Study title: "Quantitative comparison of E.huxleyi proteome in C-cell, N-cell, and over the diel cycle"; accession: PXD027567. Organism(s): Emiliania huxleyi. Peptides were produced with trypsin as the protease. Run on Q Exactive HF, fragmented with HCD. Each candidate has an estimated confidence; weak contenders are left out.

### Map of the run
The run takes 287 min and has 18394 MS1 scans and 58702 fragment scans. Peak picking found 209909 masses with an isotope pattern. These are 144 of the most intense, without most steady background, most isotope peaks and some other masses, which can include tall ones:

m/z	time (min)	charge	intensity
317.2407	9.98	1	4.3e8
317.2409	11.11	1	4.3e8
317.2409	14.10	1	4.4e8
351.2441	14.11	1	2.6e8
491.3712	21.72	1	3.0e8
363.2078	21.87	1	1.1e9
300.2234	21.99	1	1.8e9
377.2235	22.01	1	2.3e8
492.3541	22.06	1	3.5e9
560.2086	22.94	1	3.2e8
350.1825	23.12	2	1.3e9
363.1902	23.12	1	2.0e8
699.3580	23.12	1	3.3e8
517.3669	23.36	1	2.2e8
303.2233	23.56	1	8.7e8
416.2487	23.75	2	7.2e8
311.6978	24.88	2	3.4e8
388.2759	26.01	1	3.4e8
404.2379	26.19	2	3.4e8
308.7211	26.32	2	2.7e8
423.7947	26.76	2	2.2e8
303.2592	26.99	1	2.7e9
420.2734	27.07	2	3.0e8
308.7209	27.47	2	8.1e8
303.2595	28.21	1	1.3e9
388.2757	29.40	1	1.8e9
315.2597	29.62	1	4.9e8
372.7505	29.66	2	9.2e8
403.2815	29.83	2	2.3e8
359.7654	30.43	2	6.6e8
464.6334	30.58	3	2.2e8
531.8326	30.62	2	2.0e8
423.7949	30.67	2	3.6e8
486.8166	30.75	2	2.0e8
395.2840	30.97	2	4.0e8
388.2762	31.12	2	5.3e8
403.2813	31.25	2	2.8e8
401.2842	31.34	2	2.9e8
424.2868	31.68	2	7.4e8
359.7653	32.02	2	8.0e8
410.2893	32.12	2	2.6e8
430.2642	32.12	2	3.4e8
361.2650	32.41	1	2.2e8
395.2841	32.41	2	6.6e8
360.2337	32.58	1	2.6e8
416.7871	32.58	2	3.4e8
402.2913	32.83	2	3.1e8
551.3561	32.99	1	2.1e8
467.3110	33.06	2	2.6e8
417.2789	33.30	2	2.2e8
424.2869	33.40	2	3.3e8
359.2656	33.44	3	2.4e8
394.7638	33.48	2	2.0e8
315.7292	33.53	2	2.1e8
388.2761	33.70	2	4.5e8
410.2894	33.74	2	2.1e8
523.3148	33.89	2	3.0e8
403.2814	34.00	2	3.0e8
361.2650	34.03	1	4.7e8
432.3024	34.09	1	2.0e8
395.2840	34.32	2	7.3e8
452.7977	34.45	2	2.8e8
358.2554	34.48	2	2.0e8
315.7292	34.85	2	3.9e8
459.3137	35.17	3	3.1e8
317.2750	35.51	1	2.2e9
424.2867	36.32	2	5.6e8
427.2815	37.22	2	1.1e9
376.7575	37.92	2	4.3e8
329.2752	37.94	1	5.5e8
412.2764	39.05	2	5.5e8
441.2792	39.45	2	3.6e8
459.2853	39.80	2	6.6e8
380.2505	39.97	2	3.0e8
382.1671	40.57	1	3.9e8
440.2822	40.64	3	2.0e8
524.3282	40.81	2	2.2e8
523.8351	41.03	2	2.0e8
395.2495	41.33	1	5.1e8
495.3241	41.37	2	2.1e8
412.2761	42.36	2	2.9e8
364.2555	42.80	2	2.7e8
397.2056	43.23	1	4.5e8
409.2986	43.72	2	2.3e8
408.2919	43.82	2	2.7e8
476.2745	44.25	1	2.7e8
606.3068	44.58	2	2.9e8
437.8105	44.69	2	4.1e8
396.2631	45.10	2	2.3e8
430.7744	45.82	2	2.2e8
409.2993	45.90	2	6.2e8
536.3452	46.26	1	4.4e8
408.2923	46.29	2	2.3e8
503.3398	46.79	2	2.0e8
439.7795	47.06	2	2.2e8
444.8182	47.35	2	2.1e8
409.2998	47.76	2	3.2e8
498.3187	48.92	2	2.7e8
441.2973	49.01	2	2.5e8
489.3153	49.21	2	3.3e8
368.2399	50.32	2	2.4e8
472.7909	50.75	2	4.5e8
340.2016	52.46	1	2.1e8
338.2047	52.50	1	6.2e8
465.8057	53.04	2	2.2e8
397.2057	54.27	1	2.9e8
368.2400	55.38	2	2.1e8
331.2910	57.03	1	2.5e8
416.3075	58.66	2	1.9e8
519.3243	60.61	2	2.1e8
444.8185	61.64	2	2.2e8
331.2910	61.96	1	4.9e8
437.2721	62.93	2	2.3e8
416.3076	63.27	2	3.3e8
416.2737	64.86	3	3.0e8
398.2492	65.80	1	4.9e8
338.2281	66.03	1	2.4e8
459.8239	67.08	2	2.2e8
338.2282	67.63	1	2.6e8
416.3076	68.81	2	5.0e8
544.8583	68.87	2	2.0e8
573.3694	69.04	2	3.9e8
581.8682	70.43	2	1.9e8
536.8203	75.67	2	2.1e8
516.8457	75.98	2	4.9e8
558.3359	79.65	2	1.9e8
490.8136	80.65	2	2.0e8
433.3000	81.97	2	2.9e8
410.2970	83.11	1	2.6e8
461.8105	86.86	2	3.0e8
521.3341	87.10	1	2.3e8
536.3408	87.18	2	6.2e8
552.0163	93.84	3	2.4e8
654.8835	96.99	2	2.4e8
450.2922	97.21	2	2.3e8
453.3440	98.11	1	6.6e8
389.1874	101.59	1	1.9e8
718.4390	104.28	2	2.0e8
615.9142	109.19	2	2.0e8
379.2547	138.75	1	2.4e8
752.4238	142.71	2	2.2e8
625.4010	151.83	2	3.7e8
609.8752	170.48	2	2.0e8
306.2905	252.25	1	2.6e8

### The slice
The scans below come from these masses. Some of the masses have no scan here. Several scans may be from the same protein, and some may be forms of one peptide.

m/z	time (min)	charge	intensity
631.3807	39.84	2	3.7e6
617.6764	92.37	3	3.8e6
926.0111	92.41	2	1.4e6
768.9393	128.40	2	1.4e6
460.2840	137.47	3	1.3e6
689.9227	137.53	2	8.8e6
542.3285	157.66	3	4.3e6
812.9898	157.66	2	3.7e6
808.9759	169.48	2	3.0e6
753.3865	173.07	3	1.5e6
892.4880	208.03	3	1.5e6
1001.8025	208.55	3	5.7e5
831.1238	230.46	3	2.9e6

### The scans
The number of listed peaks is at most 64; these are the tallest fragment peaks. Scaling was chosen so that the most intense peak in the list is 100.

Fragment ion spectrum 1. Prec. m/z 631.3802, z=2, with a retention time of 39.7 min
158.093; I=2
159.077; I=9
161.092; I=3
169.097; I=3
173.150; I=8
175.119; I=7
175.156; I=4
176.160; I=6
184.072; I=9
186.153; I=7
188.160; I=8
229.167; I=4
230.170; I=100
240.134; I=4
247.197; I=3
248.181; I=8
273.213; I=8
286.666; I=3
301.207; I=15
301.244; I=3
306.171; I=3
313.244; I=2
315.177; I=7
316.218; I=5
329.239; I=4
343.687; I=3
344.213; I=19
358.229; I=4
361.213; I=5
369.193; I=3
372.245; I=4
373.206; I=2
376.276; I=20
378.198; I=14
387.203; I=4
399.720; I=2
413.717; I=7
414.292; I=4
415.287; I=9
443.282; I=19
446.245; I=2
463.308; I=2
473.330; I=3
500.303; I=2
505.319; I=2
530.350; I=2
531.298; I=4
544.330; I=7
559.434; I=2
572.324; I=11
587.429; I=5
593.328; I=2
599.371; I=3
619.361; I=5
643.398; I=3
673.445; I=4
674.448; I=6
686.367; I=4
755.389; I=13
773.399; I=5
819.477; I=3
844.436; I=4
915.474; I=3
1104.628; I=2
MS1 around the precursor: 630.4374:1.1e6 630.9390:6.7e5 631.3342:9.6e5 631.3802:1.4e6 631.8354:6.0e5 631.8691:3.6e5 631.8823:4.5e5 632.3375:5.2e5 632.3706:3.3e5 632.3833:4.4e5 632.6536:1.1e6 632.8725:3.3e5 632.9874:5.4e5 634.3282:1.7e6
Candidates:
  (+229.16)-NVTVNEK(+229.16), probability 0.99
Ions assigned: 230.170 cleaved tag; 316.218 a1; 344.213 b1; 376.276 y1; 415.287 a2; 443.282 b2; 505.319 y2; 544.330 b3; 619.361 y3; 643.398 b4; 819.477 y5

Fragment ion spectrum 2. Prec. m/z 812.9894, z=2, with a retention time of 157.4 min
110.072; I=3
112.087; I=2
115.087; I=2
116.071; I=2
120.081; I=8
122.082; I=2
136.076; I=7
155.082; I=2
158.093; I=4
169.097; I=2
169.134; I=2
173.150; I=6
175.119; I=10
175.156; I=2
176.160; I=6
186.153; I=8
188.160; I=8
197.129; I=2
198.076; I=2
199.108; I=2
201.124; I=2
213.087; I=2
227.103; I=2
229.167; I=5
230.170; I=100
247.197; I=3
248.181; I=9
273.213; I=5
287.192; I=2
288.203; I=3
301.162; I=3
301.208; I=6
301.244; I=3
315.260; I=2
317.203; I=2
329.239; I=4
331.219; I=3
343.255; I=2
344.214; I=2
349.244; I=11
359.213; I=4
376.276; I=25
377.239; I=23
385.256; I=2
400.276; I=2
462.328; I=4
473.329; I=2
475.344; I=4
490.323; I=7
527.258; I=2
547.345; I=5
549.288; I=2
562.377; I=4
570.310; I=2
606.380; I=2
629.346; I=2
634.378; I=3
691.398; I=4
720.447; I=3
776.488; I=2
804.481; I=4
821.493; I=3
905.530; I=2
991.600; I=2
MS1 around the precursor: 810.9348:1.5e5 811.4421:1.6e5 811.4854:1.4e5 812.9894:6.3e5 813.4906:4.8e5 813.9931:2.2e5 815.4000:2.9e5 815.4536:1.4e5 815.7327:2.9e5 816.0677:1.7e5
Candidates:
  (+229.16)-FLGSGLTGTSVK(+229.16), probability 0.99
Ions assigned: 120.081 F immonium; 230.170 cleaved tag; 349.244 a1; 376.276 y1; 377.239 b1; 462.328 a2; 475.344 y2; 490.323 b2; 547.345 b3; 562.377 y3; 606.380 a4; 634.378 b4; 691.398 b5; 720.447 y5; 776.488 a6; 804.481 b6; 821.493 y6; 905.530 b7; 991.600 y8

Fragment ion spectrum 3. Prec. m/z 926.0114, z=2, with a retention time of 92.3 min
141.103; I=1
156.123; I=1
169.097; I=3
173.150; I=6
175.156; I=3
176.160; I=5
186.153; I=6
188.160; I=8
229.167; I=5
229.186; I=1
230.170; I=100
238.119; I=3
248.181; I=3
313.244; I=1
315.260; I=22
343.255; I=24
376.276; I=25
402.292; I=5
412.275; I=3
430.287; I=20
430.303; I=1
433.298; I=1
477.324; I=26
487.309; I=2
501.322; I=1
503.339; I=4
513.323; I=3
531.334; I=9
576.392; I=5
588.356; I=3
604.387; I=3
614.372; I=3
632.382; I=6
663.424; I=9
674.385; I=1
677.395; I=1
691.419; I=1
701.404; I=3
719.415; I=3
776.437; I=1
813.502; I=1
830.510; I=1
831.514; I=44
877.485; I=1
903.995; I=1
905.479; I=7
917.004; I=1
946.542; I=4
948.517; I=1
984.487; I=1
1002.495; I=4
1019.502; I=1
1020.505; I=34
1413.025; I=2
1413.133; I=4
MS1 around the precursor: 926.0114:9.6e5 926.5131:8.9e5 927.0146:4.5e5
Candidates:
  (+229.16)-LSTTSGEDPASVTK(+229.16), probability 0.99
Ions assigned: 141.103 int PA-CO; 169.097 int PA; 230.170 cleaved tag; 315.260 a1; 343.255 b1; 376.276 y1; 402.292 a2; 412.275 b2-H2O; 430.287 b2; 477.324 y2; 503.339 a3; 513.323 b3-H2O; 531.334 b3; 576.392 y3; 604.387 a4; 614.372 b4-H2O; 632.382 b4; 663.424 y4; 691.419 a5; 701.404 b5-H2O; 719.415 b5; 776.437 b6; 813.502 y6-H2O; 831.514 y6; 877.485 a7; 905.479 b7; 917.004 precursor-H2O++; 946.542 y7; 1002.495 b8-H2O; 1020.505 b8

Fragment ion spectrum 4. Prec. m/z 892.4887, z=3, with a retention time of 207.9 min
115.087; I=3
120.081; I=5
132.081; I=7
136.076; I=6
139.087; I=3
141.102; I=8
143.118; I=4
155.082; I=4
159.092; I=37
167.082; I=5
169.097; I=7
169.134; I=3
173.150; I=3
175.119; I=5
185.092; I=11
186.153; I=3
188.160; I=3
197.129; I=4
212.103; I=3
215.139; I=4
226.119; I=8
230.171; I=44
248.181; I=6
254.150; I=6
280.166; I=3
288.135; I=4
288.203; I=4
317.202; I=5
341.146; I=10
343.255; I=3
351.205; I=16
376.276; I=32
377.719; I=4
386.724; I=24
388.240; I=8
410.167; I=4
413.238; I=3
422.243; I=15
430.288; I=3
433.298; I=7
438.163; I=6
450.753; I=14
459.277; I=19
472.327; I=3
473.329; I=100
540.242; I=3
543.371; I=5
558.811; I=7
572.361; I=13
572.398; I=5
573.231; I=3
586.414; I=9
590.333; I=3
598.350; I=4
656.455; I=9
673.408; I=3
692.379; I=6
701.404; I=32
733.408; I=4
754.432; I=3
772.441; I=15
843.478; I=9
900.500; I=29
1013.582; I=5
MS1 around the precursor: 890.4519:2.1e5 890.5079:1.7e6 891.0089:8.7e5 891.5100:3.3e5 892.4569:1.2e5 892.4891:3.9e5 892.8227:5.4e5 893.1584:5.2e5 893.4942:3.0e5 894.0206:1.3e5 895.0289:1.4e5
Candidates:
  (+229.16)-SAALEAAGLTTWAPAGDNYLPK(+229.16), probability 0.99
Ions assigned: 136.076 Y immonium; 141.102 int AP-CO; 159.092 W immonium; 169.097 int AP; 197.129 int LT-H2O; 215.139 int LT; 226.119 int PAG; 230.171 cleaved tag; 288.135 int TW; 317.202 b1; 341.146 int PAGD; 376.276 y1; 388.240 b2; 459.277 b3; 473.329 y2; 572.361 b4; 586.414 y3; 673.408 a5; 701.404 b5; 754.432 b6-H2O; 772.441 b6; 843.478 b7; 900.500 b8; 1013.582 b9

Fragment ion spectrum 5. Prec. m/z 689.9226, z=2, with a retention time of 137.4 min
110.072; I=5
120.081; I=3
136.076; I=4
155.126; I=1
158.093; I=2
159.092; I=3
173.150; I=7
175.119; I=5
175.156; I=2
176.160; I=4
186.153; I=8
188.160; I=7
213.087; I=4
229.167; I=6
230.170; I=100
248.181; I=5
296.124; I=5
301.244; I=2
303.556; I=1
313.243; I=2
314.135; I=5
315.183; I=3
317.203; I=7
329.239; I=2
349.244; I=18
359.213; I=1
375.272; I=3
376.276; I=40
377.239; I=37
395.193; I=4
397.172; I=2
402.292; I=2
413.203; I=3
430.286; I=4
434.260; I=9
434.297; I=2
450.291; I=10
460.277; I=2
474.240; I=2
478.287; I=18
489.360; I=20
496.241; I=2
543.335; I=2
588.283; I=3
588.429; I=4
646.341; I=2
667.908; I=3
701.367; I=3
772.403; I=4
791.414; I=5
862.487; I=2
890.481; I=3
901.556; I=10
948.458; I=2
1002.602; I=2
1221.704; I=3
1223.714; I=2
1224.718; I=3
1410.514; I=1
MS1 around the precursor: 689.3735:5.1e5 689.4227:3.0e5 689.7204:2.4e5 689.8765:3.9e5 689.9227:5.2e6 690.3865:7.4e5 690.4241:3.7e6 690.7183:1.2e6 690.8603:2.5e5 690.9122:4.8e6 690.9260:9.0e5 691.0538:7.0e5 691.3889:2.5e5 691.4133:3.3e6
Candidates:
  (+229.16)-FTPDTVIK(+229.16), probability 0.95
Ions assigned: 120.081 F immonium; 213.087 int PD; 230.170 cleaved tag; 296.124 int TPD-H2O; 314.135 int TPD; 349.244 a1; 376.276 y1; 377.239 b1; 413.203 int PDTV; 450.291 a2; 460.277 b2-H2O; 478.287 b2; 489.360 y2; 588.429 y3; 791.414 b5; 862.487 a6; 890.481 b6; 901.556 y6; 1002.602 y7

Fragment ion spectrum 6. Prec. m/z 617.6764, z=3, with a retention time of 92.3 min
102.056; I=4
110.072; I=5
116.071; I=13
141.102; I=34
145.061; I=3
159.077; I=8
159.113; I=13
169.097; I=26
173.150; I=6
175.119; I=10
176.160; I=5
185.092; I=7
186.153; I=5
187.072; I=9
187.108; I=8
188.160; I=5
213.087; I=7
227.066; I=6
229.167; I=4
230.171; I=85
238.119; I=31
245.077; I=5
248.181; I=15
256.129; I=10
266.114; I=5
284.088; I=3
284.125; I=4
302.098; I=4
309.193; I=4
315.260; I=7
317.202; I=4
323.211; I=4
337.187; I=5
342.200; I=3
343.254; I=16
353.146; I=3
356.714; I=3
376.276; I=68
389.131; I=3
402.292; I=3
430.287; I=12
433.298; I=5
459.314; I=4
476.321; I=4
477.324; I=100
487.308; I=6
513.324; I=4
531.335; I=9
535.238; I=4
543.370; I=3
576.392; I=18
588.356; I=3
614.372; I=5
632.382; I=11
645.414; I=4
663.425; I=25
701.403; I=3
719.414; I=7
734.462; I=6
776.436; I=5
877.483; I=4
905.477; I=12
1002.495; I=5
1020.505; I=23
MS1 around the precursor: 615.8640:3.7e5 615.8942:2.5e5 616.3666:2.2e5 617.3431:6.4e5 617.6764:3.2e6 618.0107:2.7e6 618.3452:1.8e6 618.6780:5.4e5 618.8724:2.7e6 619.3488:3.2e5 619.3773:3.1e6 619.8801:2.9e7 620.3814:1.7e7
The same neutral mass as scan 3, in a different charge state and at about the same time. Shared peaks include that scan's b5, b6, b7, b8, y1, y2, y3 and y4.
Candidates:
  (+229.16)-LSTTSGEDPASVTK(+229.16), probability 0.99
Ions assigned: 102.056 E immonium; 141.102 int PA-CO; 145.061 int SG; 159.077 int AS; 159.113 int SV-CO; 169.097 int PA; 185.092 int DP-CO; 187.072 int GE; 187.108 int SV; 213.087 int DP; 227.066 int ED-H2O; 230.171 cleaved tag; 238.119 int PAS-H2O; 245.077 int ED; 256.129 int PAS; 284.088 int GED-H2O; 284.125 int DPA; 302.098 int GED; 315.260 a1; 323.211 y4-H2O++; 343.254 b1; 376.276 y1; 389.131 int SGED; 402.292 a2; 430.287 b2; 459.314 y2-H2O; 477.324 y2; 513.324 b3-H2O; 531.335 b3; 576.392 y3; 614.372 b4-H2O; 632.382 b4; 645.414 y4-H2O; 663.425 y4; 701.403 b5-H2O; 719.414 b5; 734.462 y5; 776.436 b6; 877.483 a7; 905.477 b7; 1002.495 b8-H2O; 1020.505 b8

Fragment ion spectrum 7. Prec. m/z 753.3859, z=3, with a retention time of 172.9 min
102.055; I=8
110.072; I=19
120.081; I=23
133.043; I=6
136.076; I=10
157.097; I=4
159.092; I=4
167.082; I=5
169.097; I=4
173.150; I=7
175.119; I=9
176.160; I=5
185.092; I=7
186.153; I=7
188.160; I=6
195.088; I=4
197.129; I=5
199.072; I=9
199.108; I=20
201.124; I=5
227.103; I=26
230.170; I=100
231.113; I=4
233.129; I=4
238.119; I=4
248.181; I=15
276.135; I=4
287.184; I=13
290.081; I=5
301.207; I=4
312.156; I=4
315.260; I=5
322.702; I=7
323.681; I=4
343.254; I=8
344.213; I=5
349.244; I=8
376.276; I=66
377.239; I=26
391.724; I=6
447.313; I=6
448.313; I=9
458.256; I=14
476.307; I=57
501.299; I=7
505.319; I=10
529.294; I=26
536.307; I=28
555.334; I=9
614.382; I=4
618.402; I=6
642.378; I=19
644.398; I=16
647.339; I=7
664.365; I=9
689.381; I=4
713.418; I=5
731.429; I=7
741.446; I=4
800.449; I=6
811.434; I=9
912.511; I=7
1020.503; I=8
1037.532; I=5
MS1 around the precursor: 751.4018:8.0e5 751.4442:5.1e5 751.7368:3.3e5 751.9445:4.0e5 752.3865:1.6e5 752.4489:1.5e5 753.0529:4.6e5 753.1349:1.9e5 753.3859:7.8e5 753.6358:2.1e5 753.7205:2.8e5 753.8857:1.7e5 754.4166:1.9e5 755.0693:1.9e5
Candidates:
  (+229.16)-FVPASC(+57.02)ELSPEFQC(+57.02)K(+229.16) via the M+1 peak, probability 0.99
Ions assigned: 102.055 E immonium; 120.081 F immonium; 133.043 C(cam) immonium; 230.170 cleaved tag; 349.244 a1; 376.276 y1; 377.239 b1; 448.313 a2; 476.307 b2; 536.307 y2; 644.398 b4; 647.339 y3-NH3; 664.365 y3; 713.418 b5-H2O; 731.429 b5; 811.434 y4; 1020.503 b7; 1037.532 y6

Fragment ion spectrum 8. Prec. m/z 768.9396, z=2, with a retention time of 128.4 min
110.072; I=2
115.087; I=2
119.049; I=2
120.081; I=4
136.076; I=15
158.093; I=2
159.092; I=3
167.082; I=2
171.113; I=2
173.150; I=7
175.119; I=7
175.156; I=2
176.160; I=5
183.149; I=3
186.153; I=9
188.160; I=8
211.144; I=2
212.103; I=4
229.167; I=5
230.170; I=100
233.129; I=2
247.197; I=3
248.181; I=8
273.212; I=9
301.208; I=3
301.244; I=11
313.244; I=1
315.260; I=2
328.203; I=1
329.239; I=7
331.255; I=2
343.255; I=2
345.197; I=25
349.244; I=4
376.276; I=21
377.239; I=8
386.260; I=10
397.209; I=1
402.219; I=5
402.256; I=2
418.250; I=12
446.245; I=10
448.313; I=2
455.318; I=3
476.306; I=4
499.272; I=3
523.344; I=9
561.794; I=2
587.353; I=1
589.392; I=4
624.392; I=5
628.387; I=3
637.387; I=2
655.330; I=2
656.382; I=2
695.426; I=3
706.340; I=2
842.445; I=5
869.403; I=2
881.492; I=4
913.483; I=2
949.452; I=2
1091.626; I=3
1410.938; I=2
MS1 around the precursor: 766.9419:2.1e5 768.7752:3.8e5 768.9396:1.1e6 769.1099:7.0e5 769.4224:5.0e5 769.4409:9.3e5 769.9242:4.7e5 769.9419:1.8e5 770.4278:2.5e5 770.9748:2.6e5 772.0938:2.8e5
Candidates:
  (+229.16)-DTPLGEATFK(+229.16), probability 0.99
Ions assigned: 120.081 F immonium; 230.170 cleaved tag; 345.197 b1; 376.276 y1; 397.209 int PLGE; 418.250 a2; 446.245 b2; 523.344 y2; 624.392 y3; 628.387 a4; 656.382 b4; 695.426 y4; 842.445 b6; 881.492 y6; 913.483 b7; 1091.626 y8

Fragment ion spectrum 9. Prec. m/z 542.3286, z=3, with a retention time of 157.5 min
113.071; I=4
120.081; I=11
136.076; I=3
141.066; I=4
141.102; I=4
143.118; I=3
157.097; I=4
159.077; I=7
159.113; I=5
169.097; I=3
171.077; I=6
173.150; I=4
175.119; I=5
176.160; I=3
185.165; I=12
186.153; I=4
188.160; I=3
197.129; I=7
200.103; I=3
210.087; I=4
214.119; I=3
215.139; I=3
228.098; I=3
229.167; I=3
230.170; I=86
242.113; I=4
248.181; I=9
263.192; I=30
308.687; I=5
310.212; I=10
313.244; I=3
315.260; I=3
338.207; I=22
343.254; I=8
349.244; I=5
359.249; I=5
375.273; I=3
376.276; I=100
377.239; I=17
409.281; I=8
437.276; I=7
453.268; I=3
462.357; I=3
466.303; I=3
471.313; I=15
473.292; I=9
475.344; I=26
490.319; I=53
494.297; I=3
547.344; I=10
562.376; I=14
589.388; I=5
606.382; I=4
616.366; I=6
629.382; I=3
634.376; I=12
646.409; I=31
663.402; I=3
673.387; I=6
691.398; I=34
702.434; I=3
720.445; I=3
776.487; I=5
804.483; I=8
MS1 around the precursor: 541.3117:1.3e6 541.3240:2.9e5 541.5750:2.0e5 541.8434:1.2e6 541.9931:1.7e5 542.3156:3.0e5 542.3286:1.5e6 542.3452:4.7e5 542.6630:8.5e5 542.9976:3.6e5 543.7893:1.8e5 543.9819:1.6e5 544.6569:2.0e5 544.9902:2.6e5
Same neutral mass as scan 2, at another charge and at about the same time. The peaks in common include that scan's b3, b4, b5, b6, y1, y2, y3 and y5.
Candidates:
  (+229.16)-FLGSGLTGTSVK(+229.16), probability 0.99
Ions assigned: 120.081 F immonium; 141.066 int TG-H2O; 159.077 int TG; 197.129 int LT-H2O; 215.139 int LT; 230.170 cleaved tag; 349.244 a1; 359.249 y1-NH3; 376.276 y1; 377.239 b1; 475.344 y2; 490.319 b2; 547.344 b3; 562.376 y3; 606.382 a4; 616.366 b4-H2O; 634.376 b4; 663.402 a5; 673.387 b5-H2O; 691.398 b5; 702.434 y5-H2O; 720.445 y5; 776.487 a6; 804.483 b6

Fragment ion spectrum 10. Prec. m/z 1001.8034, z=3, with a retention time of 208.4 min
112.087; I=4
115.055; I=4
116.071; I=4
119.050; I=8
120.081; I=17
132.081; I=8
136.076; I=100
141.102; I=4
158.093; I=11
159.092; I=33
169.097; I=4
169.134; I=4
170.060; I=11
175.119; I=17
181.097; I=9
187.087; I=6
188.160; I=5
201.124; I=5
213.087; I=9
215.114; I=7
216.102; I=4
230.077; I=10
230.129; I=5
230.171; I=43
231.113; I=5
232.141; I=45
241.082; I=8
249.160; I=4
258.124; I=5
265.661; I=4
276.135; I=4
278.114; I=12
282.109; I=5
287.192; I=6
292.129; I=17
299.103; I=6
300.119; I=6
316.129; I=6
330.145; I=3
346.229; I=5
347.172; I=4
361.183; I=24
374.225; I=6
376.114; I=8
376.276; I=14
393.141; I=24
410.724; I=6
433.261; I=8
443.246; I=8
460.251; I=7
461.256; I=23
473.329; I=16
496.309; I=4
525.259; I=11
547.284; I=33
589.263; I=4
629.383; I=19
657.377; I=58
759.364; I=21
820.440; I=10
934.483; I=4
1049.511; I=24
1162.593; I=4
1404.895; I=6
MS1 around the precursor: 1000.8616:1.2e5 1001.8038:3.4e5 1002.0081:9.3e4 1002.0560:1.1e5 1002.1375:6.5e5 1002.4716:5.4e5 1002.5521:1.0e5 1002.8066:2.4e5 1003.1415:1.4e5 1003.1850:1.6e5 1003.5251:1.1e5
Candidates:
  (+229.16)-GSSPVYNDIYQFAWEEEPDSVEGR, probability 0.99
Ions assigned: 112.087 R-NH3 immonium; 120.081 F immonium; 136.076 Y immonium; 158.093 y1-NH3; 159.092 W immonium; 175.119 y1; 181.097 y3++; 213.087 int PD; 215.114 y2-NH3; 230.077 int ND; 230.129 int AW-CO; 230.171 cleaved tag; 232.141 y2; 258.124 int AW; 276.135 int QF; 278.114 int YN; 282.109 int PDS-H2O; 287.192 b1; 292.129 int YQ; 300.119 int PDS; 316.129 int WE; 346.229 a2; 347.172 int QFA; 361.183 y3; 374.225 b2; 393.141 int YND; 433.261 a3; 443.246 b3-H2O; 460.251 y4; 461.256 b3; 547.284 y5; 589.263 int PVYND; 629.383 a5; 657.377 b5; 759.364 y7; 820.440 b6; 934.483 b7; 1049.511 b8; 1162.593 b9

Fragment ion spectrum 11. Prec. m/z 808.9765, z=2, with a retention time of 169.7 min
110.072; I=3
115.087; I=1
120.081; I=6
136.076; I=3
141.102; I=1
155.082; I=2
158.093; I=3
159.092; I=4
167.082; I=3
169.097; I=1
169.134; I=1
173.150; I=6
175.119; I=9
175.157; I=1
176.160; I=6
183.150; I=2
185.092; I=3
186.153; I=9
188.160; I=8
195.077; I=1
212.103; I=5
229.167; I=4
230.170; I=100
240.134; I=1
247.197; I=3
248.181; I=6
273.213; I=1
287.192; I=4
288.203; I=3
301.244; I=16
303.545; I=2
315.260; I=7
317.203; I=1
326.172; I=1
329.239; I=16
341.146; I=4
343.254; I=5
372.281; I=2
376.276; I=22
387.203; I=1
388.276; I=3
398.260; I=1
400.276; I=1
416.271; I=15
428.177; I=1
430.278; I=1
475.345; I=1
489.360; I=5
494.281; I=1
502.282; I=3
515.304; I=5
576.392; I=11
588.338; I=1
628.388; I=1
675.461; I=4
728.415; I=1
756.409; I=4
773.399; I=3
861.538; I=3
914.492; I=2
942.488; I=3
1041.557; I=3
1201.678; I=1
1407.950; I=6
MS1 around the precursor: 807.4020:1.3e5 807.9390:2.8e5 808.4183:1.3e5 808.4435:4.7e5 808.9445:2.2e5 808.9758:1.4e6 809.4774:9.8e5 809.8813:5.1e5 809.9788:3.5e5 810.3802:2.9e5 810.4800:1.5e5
Candidates:
  (+229.16)-VSPNEWVSLK(+229.16), probability 0.99
Ions assigned: 159.092 W immonium; 230.170 cleaved tag; 301.244 a1; 329.239 b1; 341.146 int PNE; 376.276 y1; 388.276 a2; 398.260 b2-H2O; 416.271 b2; 428.177 int SPNE; 489.360 y2; 576.392 y3; 675.461 y4; 728.415 a5; 756.409 b5; 861.538 y5; 914.492 a6; 942.488 b6; 1041.557 b7; 1201.678 y8

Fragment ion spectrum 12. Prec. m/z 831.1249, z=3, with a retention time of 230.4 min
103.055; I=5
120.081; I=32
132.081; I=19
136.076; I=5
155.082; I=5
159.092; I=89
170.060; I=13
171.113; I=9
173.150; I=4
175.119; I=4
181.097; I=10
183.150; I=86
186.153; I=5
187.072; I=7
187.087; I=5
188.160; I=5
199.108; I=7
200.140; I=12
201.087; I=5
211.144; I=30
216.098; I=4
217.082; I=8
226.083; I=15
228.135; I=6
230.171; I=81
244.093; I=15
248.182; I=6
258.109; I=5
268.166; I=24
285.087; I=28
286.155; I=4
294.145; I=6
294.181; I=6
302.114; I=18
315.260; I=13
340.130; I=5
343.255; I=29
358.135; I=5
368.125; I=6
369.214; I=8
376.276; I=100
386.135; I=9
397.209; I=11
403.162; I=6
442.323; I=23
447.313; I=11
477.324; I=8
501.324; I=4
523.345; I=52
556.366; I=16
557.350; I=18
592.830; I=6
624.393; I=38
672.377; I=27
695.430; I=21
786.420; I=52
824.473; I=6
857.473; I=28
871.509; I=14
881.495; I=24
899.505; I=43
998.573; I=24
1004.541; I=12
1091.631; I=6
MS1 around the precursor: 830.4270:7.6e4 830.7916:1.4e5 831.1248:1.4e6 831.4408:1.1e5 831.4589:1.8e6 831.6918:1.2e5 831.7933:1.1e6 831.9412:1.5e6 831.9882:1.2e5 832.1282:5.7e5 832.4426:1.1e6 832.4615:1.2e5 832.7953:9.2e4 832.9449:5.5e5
Against scan 8, this peptide measures about 954.49 Da heavier. The peaks in common include scan 8's y1, y2, y3, y4, y6 and y8.
Candidates:
  (+229.16)-LVDDNLVWDTPLGEATFK(+229.16), probability 0.99
Ions assigned: 120.081 F immonium; 159.092 W immonium; 171.113 int LG; 181.097 int TP-H2O; 183.150 int PL-CO; 187.072 int GE; 199.108 int TP; 200.140 int NL-CO; 201.087 int EA; 211.144 int PL; 217.082 int DT; 228.135 int NL; 230.171 cleaved tag; 258.109 int GEA; 268.166 int PLG; 286.155 int VW; 302.114 int WD; 315.260 a1; 343.255 b1; 369.214 int TPLG; 376.276 y1; 397.209 int PLGE; 403.162 int WDT; 442.323 b2; 523.345 y2; 557.350 b3; 624.393 y3; 672.377 b4; 695.430 y4; 786.420 b5; 824.473 y5; 871.509 a6; 881.495 y6; 899.505 b6; 998.573 b7; 1091.631 y8

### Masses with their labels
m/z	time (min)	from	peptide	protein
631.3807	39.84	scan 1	(+229.16)-NVTVNEK(+229.16)	Uncharacterized protein (A0A6T0GN10)
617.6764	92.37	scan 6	(+229.16)-LSTTSGEDPASVTK(+229.16)	Uncharacterized protein (A0A6T0GN10)
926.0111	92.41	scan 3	(+229.16)-LSTTSGEDPASVTK(+229.16)	Uncharacterized protein (A0A6T0GN10)
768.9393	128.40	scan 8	(+229.16)-DTPLGEATFK(+229.16)	Uncharacterized protein (A0A6T0GN10)
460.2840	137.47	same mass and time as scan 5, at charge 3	(+229.16)-FTPDTVIK(+229.16)	Uncharacterized protein (A0A6T0GN10)
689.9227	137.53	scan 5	(+229.16)-FTPDTVIK(+229.16)	Uncharacterized protein (A0A6T0GN10)
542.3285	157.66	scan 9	(+229.16)-FLGSGLTGTSVK(+229.16)	Uncharacterized protein (A0A6T0GN10)
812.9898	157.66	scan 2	(+229.16)-FLGSGLTGTSVK(+229.16)	Uncharacterized protein (A0A6T0GN10)
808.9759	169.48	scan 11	(+229.16)-VSPNEWVSLK(+229.16)	Uncharacterized protein (A0A6T0GN10)
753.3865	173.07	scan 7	(+229.16)-FVPASC(+57.02)ELSPEFQC(+57.02)K(+229.16) via the M+1 peak	Uncharacterized protein (A0A6T0GN10)
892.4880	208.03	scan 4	(+229.16)-SAALEAAGLTTWAPAGDNYLPK(+229.16)	Uncharacterized protein (A0A6T0GN10)
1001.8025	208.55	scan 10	(+229.16)-GSSPVYNDIYQFAWEEEPDSVEGR	Uncharacterized protein (A0A6T0GN10)
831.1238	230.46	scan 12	(+229.16)-LVDDNLVWDTPLGEATFK(+229.16)	Uncharacterized protein (A0A6T0GN10)

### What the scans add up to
- Scans 1, 2, 3, 4, 5, 6, 7, 8, 9, 10, 11 and 12: 10 peptides of Uncharacterized protein (EHUX00137_LOCUS45233, A0A6T0GN10). These scans cover residues 525-560, 566-622, 631-645 and 665-686 of its 1000 residues.